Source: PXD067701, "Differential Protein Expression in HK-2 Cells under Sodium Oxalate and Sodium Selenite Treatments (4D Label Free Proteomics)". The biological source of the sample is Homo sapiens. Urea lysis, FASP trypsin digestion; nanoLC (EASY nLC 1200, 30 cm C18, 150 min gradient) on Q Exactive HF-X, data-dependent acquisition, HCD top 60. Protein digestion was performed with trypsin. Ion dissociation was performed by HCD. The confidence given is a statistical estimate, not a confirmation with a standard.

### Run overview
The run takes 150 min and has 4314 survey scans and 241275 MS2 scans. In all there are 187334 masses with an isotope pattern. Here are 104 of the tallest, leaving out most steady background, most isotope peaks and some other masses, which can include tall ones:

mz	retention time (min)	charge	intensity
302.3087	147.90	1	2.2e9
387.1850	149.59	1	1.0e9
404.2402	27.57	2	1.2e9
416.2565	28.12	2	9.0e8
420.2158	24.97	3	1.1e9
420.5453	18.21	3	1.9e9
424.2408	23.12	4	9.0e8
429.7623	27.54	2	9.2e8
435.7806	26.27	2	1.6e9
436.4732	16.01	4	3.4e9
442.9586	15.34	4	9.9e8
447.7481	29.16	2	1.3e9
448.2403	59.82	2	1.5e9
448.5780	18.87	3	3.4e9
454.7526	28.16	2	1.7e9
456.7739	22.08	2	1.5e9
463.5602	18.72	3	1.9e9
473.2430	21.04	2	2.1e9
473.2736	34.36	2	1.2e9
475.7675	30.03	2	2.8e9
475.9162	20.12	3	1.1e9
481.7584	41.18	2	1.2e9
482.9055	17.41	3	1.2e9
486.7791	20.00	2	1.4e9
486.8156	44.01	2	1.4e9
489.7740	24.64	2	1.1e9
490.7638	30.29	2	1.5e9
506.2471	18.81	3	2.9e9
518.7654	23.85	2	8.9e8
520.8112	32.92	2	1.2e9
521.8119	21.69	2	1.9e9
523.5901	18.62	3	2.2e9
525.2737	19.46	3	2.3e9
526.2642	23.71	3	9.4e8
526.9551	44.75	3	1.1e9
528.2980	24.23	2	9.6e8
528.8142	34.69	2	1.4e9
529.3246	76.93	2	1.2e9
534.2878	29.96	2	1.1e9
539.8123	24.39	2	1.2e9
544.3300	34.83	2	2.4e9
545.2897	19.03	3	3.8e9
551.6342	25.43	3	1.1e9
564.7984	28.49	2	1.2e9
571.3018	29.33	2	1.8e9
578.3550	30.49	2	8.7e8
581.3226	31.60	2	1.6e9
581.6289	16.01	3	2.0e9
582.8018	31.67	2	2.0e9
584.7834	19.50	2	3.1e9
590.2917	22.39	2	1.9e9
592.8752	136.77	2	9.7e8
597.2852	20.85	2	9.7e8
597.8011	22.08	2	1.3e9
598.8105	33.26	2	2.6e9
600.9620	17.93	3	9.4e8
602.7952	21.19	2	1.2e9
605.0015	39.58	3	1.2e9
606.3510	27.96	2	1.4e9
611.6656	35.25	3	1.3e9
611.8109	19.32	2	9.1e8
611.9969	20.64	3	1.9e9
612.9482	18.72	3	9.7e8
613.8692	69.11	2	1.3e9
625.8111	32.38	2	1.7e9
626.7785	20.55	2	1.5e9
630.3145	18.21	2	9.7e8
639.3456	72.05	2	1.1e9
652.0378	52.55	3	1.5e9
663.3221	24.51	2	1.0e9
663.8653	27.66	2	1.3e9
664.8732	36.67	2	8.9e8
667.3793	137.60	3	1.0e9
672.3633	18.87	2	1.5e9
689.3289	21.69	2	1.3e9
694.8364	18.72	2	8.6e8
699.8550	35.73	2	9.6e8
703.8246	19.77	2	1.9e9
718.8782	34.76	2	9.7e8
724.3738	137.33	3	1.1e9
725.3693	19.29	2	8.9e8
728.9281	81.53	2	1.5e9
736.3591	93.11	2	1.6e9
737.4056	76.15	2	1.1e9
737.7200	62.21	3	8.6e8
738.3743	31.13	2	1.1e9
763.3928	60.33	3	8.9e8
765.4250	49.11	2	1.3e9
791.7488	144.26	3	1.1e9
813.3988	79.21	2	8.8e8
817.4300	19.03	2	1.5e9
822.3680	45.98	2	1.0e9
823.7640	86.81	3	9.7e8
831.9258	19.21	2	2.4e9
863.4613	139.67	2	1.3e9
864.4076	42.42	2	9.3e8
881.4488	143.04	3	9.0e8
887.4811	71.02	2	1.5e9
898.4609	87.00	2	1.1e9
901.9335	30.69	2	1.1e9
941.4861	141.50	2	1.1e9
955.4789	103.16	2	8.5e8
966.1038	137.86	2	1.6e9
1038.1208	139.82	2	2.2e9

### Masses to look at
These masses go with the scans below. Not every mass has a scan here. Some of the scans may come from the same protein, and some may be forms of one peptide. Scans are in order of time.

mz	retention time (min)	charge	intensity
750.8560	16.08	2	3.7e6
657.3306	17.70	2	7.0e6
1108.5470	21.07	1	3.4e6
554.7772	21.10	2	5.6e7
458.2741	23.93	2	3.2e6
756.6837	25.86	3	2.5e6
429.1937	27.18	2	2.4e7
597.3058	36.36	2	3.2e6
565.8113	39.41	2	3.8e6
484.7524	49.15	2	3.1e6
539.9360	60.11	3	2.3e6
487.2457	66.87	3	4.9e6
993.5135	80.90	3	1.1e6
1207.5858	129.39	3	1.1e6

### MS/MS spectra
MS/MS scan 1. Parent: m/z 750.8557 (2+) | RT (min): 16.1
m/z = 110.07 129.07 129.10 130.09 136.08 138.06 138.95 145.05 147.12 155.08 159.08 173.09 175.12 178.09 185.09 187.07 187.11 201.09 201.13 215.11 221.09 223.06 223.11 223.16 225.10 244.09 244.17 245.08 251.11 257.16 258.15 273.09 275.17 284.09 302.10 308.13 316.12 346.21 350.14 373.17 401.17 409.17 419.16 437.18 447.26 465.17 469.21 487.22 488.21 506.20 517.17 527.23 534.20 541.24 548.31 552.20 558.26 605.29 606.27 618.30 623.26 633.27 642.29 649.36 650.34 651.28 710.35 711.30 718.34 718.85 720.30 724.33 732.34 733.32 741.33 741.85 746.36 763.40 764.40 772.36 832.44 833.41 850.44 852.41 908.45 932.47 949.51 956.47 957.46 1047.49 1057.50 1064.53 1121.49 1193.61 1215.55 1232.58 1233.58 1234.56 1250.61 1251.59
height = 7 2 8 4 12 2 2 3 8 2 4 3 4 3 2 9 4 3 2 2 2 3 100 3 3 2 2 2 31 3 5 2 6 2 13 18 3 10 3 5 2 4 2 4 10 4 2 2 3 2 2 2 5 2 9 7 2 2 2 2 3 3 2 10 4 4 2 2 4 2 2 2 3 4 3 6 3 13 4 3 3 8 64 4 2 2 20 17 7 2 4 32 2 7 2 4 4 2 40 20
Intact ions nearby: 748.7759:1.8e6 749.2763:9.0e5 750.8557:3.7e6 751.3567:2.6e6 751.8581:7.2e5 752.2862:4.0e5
Ranking:
1. SYGEDVSNTTTAQK, probability 99%
Matched peaks:
ion	m/z
y1-H2O	129.10
y1-NH3	130.09
immonium Y	136.08
y1	147.12
internal-TA-H2O	155.08
internal-GE-CO	159.08
internal-TA	173.09
internal-GE	187.07
internal-VS	187.11
internal-DV	215.11
internal-YG	221.09
a2	223.11
internal-ED	245.08
b2	251.11
y2-H2O	257.16
y2-NH3	258.15
y2	275.17
internal-GED-H2O	284.09
internal-GED	302.10
b3	308.13
y3	346.21
internal-YGE	350.14
internal-GEDV	401.17
b4-H2O	419.16
b4	437.18
y4	447.26
internal-YGED	465.17
b5-H2O	534.20
y5	548.31
b5	552.20
b6-H2O	633.27
y6	649.36
b7-H2O	720.30
prec-H2O^2	741.85
y7-NH3	746.36
y7	763.40
y8-H2O	832.44
y8-NH3	833.41
y8	850.44
y9-NH3	932.47
y9	949.51
y10	1064.53
y12-H2O	1232.58
y12-NH3	1233.58
y12	1250.61

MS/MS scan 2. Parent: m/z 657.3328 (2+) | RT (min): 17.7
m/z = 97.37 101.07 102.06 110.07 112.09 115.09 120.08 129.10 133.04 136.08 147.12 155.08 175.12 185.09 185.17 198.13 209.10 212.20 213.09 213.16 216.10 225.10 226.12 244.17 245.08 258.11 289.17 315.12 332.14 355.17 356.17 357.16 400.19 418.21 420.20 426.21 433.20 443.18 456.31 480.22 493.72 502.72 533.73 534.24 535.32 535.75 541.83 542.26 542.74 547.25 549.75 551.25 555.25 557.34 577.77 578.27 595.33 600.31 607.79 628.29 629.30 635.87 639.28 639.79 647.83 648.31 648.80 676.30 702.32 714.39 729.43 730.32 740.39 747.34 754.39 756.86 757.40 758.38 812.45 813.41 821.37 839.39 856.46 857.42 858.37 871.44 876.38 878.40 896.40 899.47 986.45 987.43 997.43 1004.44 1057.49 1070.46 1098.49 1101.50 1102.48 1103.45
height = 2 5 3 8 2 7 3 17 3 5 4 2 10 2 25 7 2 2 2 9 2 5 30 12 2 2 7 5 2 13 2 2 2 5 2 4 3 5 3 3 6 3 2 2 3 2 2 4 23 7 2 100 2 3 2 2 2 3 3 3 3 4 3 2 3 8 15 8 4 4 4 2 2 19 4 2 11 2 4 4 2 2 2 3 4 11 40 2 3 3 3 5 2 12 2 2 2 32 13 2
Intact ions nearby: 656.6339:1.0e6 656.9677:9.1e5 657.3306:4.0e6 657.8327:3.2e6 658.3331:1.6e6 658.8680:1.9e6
Ranking:
1. VLPQEAEEENR, probability 99%
Matched peaks:
ion	m/z
immonium Q	101.07
immonium E	102.06
immonium R-NH3	112.09
y1	175.12
a2	185.17
internal-PQ-CO	198.13
b2	213.16
internal-PQ	226.12
y2	289.17
internal-PQE	355.17
y3-H2O	400.19
y3	418.21
internal-PQEA	426.21
y8-H2O^2	493.72
y8^2	502.72
y9-NH3^2	542.74
y4	547.25
y9^2	551.25
internal-PQEAE	555.25
y10^2	607.79
y5	676.30
y6	747.34
y7-H2O	858.37
y7	876.38
y8	1004.44
y9	1101.50

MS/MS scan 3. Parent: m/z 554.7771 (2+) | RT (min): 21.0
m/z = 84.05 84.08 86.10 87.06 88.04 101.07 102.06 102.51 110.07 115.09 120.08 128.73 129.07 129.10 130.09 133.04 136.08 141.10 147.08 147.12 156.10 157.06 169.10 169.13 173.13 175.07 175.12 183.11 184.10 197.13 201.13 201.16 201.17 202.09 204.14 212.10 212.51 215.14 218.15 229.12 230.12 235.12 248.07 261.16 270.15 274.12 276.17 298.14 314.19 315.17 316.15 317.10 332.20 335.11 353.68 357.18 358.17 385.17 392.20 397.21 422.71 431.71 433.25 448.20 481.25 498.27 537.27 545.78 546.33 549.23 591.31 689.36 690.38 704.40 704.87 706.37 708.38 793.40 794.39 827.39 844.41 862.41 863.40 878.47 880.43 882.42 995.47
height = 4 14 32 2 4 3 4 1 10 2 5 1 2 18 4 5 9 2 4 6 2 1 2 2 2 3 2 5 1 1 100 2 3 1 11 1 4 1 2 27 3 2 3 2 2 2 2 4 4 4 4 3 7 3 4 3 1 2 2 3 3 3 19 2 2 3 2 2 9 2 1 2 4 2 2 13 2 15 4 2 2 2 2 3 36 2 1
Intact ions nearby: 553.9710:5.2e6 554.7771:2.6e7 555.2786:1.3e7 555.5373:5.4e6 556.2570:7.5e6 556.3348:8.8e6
Ranking:
1. DLSSC[+57.0215]ITQGK, probability 99%
Matched peaks:
ion	m/z
immonium Q-NH3	84.05
immonium K-NH3	84.08
immonium L/I	86.10
a1	88.04
immonium Q	101.07
y1-H2O	129.10
y1-NH3	130.09
immonium C(cam)	133.04
internal-SS-CO	147.08
y1	147.12
internal-SS	175.07
internal-IT-H2O	197.13
a2	201.13
y2	204.14
internal-IT	215.14
b2	229.12
internal-SC[+57.0215]	248.07
b3-H2O	298.14
y3-H2O	314.19
y3-NH3	315.17
b3	316.15
internal-SSC[+57.0215]-H2O	317.10
y3	332.20
internal-SSC[+57.0215]	335.11
y6^2	353.68
y8-H2O^2	431.71
y4	433.25
y5	546.33
y6	706.37
y7	793.40
y8-NH3	863.40
y8	880.43

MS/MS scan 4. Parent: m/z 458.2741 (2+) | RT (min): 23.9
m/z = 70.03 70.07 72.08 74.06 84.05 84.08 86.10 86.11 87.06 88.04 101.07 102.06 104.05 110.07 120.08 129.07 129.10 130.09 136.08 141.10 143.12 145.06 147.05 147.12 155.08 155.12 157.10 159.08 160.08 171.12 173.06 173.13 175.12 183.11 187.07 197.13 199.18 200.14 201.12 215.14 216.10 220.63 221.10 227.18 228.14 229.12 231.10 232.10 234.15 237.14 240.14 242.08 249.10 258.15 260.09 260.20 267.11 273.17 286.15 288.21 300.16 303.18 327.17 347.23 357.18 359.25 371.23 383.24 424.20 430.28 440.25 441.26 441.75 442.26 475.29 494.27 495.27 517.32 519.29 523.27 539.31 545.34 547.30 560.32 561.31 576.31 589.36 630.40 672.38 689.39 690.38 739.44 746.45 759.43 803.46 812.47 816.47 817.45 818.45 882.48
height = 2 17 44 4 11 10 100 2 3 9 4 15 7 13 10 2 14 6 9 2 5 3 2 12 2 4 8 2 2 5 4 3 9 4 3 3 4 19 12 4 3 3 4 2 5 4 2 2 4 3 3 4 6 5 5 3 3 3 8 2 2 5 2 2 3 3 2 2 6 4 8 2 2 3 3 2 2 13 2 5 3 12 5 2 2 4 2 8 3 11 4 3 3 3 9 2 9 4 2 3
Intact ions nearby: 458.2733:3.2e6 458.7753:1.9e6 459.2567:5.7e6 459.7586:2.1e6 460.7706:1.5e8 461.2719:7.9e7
Ranking:
1. VGELGTALR, probability 90%
Matched peaks:
ion	m/z
immonium V	72.08
immonium T	74.06
immonium E-H2O	84.05
immonium L/I	86.10
immonium E	102.06
a2	129.10
b2	157.10
y1	175.12
a3	258.15
b3	286.15
y2	288.21
internal-GEL	300.16
internal-GELG	357.18
y3	359.25
y5	517.32
y6	630.40
y8	816.47

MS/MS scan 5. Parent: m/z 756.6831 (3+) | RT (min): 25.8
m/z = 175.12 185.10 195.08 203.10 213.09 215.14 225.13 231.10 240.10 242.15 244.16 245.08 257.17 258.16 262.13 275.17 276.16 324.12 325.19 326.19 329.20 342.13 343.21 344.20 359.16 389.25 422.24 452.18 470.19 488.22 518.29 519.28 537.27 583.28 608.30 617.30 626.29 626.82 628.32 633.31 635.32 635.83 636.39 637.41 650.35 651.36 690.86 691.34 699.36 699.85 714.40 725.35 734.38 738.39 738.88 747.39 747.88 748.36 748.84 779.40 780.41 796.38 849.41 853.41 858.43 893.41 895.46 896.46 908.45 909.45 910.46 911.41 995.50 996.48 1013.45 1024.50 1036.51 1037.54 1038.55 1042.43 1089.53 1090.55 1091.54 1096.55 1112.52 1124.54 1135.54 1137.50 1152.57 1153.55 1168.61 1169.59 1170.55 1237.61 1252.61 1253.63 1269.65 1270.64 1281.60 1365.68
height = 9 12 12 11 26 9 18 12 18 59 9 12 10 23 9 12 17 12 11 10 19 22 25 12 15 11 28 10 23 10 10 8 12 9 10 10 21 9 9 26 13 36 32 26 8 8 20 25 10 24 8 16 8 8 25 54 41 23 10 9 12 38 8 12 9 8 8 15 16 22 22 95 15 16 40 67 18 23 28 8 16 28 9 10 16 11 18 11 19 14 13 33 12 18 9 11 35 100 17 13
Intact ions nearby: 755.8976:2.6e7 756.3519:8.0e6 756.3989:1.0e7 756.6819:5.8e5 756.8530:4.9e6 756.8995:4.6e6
Ranking:
1. DTHKPGEMPYVC[+57.0215]QVC[+57.0215]QYR, probability 60%
Matched peaks:
ion	m/z
y1	175.12
b9-H2O^2	488.22
y5	725.35
y6	853.41
y8	1112.52

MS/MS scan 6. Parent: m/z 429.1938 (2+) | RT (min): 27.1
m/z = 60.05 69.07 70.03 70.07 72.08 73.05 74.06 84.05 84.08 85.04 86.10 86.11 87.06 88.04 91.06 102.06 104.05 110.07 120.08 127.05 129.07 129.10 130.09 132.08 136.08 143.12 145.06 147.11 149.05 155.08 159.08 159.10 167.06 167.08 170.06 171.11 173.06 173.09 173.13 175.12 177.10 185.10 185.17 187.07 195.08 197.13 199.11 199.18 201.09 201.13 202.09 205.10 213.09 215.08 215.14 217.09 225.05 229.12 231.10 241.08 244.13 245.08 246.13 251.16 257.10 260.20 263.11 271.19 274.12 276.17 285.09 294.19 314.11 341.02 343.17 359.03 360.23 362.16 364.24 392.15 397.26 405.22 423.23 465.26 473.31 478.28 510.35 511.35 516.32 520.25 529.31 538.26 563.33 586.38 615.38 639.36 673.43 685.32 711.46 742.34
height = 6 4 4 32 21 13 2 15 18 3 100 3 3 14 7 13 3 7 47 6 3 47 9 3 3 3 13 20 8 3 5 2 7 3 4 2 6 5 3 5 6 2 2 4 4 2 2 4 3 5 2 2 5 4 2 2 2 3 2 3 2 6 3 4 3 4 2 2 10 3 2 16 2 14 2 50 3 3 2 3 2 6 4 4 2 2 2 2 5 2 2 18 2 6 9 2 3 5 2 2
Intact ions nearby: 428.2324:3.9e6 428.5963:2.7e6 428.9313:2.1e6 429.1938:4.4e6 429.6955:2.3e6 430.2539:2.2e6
Ranking:
1. DGFDEFK, probability 75%
Matched peaks:
ion	m/z
immonium E-H2O	84.05
immonium K-NH3	84.08
a1	88.04
immonium E	102.06
immonium F	120.08
y1-H2O	129.10
y1-NH3	130.09
a2	145.06
y1	147.11
b2	173.06
y2-H2O	276.17
y2	294.19
y5^2	343.17
internal-FDE	392.15
y3-H2O	405.22
y3	423.23
y4-H2O	520.25
y4	538.26
y5	685.32
y6	742.34

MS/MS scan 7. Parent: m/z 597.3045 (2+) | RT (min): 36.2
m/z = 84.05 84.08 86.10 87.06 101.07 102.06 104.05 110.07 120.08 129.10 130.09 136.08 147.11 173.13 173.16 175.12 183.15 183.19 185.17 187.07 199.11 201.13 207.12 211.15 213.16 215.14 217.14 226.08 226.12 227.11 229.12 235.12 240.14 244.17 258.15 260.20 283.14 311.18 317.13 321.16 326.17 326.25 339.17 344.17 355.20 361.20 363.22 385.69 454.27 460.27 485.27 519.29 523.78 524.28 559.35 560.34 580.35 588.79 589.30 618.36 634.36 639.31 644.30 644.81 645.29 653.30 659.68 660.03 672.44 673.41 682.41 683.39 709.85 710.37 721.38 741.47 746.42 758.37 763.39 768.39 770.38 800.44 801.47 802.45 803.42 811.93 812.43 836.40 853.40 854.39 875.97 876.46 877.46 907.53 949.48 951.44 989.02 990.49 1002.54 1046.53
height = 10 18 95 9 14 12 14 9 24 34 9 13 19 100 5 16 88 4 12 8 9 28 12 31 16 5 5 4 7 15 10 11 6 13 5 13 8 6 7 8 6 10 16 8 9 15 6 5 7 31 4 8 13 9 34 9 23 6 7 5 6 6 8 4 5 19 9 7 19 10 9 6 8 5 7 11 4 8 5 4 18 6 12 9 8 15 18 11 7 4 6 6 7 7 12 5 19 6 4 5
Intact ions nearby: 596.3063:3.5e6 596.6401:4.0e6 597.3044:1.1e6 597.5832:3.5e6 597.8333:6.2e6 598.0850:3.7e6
Ranking:
1. MGQMQVLQMK, probability 70%
Matched peaks:
ion	m/z
immonium L/I	86.10
immonium M	104.05
y1-H2O	129.10
y1-NH3	130.09
y1	147.11
b3	317.13
y4	519.29
y5	618.36
y6	746.42
b7-H2O	770.38
y7	877.46

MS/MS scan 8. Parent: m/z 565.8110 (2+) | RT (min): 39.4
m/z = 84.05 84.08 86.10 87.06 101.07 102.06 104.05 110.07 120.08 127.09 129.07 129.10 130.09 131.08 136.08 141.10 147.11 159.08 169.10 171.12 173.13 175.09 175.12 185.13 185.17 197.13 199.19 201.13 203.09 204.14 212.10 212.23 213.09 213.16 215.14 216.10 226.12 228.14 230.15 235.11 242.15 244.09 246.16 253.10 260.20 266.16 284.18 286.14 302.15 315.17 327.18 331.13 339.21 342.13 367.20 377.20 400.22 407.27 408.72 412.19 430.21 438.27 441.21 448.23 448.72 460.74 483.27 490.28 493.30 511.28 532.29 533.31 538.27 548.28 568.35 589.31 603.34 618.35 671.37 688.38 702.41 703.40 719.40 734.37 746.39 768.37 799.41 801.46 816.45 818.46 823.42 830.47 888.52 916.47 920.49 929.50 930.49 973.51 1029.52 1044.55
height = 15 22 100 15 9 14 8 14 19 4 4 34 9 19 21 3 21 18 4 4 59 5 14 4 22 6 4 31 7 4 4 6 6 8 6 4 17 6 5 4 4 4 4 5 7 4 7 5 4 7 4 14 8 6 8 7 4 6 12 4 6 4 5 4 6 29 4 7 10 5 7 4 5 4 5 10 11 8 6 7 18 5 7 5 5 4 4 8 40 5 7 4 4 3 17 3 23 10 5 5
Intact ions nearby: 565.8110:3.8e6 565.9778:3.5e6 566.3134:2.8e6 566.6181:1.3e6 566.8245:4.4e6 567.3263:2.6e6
Ranking:
1. SINPTQLMAR, probability 99%
Matched peaks:
ion	m/z
immonium Q-NH3	84.05
immonium L/I	86.10
immonium N	87.06
immonium Q	101.07
immonium M	104.05
a2	173.13
y1	175.12
b2	201.13
y2	246.16
b3	315.17
y3	377.20
y7^2	408.72
y4	490.28
y5	618.35
y6	719.40
y7-NH3	799.41
y7	816.45
y8	930.49

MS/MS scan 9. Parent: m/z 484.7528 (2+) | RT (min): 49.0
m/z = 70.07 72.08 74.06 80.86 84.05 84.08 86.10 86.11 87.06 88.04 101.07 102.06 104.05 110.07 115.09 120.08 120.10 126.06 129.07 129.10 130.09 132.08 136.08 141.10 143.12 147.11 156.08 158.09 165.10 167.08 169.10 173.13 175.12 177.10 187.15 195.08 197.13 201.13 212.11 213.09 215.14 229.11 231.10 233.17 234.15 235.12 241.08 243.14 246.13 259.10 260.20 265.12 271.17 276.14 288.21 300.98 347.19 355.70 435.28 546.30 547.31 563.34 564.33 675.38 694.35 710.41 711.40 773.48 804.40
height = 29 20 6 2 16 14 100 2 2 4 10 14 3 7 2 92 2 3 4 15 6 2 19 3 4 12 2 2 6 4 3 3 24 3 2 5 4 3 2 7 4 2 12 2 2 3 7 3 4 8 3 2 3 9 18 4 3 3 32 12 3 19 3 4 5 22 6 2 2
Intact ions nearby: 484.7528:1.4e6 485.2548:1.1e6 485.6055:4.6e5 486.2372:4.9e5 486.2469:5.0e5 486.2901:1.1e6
Ranking:
1. EEFQFLR, probability 98%
Matched peaks:
ion	m/z
immonium E-H2O	84.05
immonium L/I	86.10
immonium Q	101.07
a1	102.06
immonium F	120.08
y1-NH3	158.09
y1	175.12
a2	231.10
b2-H2O	241.08
b2	259.10
internal-FQ	276.14
y2	288.21
y5-NH3^2	347.19
y3	435.28
y4-NH3	546.30
y4	563.34
y5	710.41

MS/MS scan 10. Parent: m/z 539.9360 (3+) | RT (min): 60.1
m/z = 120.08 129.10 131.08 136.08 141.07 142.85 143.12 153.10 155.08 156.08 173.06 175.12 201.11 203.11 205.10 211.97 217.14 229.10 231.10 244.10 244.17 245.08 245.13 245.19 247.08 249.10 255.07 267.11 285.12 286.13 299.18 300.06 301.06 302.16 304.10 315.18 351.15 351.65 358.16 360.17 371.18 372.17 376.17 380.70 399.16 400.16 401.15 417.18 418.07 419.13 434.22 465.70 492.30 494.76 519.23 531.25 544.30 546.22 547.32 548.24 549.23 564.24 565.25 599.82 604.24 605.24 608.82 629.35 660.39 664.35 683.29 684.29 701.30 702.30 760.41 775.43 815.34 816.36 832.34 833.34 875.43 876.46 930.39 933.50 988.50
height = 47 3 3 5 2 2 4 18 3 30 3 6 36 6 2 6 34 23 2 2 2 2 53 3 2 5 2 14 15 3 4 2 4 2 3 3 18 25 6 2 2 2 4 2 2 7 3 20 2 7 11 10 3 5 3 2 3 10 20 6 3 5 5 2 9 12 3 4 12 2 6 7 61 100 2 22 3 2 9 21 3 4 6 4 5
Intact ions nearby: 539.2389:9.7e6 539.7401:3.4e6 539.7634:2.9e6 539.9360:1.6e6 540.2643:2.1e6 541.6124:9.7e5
Ranking:
1. ASDQEVLDMHGFLR, probability 90%
Matched peaks:
ion	m/z
immonium F	120.08
a2	131.08
b2-H2O	141.07
y1	175.12
y5^2	315.18
y6^2	380.70
y4	492.30
y8^2	494.76
y9^2	544.30
y10-H2O^2	599.82
y10^2	608.82
y5	629.35
y11-NH3^2	664.35
y6	760.41
y7	875.43
y8	988.50

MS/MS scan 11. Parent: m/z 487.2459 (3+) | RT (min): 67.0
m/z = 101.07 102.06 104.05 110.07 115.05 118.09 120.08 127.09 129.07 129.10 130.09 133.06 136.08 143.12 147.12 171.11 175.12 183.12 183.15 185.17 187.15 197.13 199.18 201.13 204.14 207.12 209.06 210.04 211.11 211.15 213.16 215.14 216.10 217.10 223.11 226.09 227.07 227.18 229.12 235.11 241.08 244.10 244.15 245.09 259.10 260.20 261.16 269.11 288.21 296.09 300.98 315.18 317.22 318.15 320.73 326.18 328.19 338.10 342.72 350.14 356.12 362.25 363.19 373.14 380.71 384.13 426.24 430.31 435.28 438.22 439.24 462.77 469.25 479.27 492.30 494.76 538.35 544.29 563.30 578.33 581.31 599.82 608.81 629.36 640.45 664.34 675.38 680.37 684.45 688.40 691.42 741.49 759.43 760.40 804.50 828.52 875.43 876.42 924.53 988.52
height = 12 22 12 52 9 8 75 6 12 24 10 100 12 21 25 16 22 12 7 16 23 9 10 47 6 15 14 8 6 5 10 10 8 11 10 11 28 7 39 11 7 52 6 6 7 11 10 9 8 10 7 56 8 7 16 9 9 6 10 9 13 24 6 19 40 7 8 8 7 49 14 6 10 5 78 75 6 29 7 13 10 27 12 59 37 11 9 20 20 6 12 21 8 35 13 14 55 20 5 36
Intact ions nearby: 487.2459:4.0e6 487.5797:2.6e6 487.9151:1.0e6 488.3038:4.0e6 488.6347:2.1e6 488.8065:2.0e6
Compared with scan 10, this peptide measures about 158.07 Da lighter. Shared peaks include that scan's y5^2, y6, y6^2, y7, y8, y8^2, y9^2 and y10^2.
Ranking:
1. DQEVLDMHGFLR, probability 99%
Matched peaks:
ion	m/z
immonium Q	101.07
immonium E	102.06
immonium M	104.05
immonium H	110.07
immonium F	120.08
y1	175.12
internal-VL-CO	185.17
internal-EV-CO	201.13
internal-EV-H2O	211.11
internal-VL	213.16
a2	216.10
b2-H2O	226.09
b2-NH3	227.07
internal-EV	229.12
b2	244.10
internal-MH	269.11
y2	288.21
y5^2	315.18
internal-VLD	328.19
b3-NH3	356.12
b3	373.14
y6^2	380.71
y3	435.28
y7^2	438.22
y4	492.30
y8^2	494.76
y9^2	544.29
y10-H2O^2	599.82
y10^2	608.81
y5	629.36
y11-NH3^2	664.34
y6	760.40
y7	875.43
y8	988.52

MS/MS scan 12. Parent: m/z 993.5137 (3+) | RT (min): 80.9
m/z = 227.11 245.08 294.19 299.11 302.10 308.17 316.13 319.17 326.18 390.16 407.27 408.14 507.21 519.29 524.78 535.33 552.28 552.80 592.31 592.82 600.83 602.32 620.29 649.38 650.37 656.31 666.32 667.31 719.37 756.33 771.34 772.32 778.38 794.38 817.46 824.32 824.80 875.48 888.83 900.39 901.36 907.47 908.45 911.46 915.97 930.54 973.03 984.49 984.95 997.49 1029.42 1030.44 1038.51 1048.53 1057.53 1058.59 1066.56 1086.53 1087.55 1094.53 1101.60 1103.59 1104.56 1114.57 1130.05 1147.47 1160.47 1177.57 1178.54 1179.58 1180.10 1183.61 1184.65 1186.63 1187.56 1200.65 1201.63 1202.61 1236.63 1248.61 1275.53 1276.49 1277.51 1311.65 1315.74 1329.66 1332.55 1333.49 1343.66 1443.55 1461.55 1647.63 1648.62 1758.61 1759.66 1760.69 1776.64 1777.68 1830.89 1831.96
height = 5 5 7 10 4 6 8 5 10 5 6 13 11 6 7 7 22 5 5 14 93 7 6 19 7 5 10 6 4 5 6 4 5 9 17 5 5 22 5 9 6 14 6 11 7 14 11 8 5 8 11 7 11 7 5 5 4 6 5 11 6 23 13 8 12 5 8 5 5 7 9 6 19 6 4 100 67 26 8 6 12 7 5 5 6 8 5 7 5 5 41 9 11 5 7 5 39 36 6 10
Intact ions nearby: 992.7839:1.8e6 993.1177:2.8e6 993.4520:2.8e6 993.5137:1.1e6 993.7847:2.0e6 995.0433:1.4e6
Ranking:
1. EDYVLVAGHYPVWSIAEHGPTHC[+57.0215]LVK picked at isotope +1, probability 90%
Matched peaks:
ion	m/z
b2	245.08
b3	408.14
b4	507.21
y9^2	524.78
b5	620.29
b6	719.37
y16-NH3^2	907.47
y8	911.46
y16^2	915.97
b9	984.49
y17^2	997.49
y9	1048.53
y18-NH3^2	1057.53
y19^2	1094.53
y20^2	1130.05
y10	1177.57
y21^2	1179.58
y11	1248.61
b12	1343.66

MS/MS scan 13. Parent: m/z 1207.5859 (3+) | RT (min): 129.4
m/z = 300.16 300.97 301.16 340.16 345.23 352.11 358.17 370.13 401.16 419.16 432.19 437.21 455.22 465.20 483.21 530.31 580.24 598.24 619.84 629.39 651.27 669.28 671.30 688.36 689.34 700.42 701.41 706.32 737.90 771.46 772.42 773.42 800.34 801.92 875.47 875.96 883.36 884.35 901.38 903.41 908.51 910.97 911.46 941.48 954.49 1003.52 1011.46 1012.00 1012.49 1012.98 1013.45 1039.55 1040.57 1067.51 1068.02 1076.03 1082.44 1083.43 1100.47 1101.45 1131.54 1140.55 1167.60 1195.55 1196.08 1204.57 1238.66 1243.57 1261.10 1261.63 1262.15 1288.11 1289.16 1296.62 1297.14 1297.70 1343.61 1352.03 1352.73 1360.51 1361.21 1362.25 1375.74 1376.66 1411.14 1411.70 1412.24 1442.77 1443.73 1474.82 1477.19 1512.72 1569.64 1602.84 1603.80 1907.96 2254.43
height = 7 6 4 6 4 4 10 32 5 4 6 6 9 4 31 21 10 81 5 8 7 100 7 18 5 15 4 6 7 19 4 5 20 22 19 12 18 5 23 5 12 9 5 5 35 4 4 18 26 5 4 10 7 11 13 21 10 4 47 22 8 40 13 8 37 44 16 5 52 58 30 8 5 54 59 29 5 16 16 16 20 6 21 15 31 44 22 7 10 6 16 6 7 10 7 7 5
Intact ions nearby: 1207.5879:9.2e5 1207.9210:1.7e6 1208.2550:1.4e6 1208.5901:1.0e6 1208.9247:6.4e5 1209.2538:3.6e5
Ranking:
1. [-17.0265]-QEELDAMTQALQEQDSAFGAVHAQMHAAVGQLGR, probability 99%
Matched peaks:
ion	m/z
y3	345.23
b3-H2O	352.11
b3	370.13
internal-DAMT	419.16
internal-AMTQ	432.19
b4-H2O	465.20
b4	483.21
y5	530.31
b5-H2O	580.24
b5	598.24
y12^2	619.84
y6	629.39
b6-H2O	651.27
b6	669.28
y13^2	688.36
y7	700.42
y14^2	737.90
y8	771.46
y15^2	773.42
y16^2	801.92
y17^2	875.47
b8-H2O	883.36
b8-NH3	884.35
b8	901.38
y9	908.51
y18^2	910.97
y19^2	954.49
y20^2	1012.00
y20^2 iso1	1012.49
y10	1039.55
y21-NH3^2	1067.51
y21^2	1076.03
b10-H2O	1082.44
b10-NH3	1083.43
b10	1100.47
y22-H2O^2	1131.54
y22^2	1140.55
y11	1167.60
b11-H2O	1195.55
y23-NH3^2	1196.08
y23^2	1204.57
y12	1238.66
y24^2	1261.10
y25-NH3^2	1288.11
y25^2	1296.62
y16	1602.84
y19	1907.96

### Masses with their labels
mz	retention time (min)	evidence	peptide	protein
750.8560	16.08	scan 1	SYGEDVSNTTTAQK	PML
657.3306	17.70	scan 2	VLPQEAEEENR	STARD3NL
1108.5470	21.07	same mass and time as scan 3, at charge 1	DLSSC[+57.0215]ITQGK	PML
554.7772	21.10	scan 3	DLSSC[+57.0215]ITQGK	PML
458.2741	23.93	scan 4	VGELGTALR	FUCA1
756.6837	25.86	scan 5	DTHKPGEMPYVC[+57.0215]QVC[+57.0215]QYR (uncertain)	POGZ, if the peptide is right
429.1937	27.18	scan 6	DGFDEFK (uncertain)	PML (or a close relative), if the peptide is right
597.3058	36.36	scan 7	MGQMQVLQMK (uncertain)	RAD50, if the peptide is right
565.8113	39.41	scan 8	SINPTQLMAR	STARD3NL
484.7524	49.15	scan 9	EEFQFLR	PML
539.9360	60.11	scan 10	ASDQEVLDMHGFLR	PML
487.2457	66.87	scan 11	DQEVLDMHGFLR	PML
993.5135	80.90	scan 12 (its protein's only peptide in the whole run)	EDYVLVAGHYPVWSIAEHGPTHC[+57.0215]LVK picked at isotope +1	ACP5 (rests on one peptide)
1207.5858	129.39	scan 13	[-17.0265]-QEELDAMTQALQEQDSAFGAVHAQMHAAVGQLGR	PML

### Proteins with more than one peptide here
- Scans 1, 3, 9, 10, 11 and 13: 6 peptides of Protein PML (PML, P29590). These scans cover residues 50-56, 237-270, 340-353, 385-394 and 463-476 of its 882 residues. Scan 6 may belong here too.
- Scans 2 and 8: 2 peptides of STARD3 N-terminal-like protein (STARD3NL, O95772). These scans cover residues 27-36 and 175-185 of its 234 residues.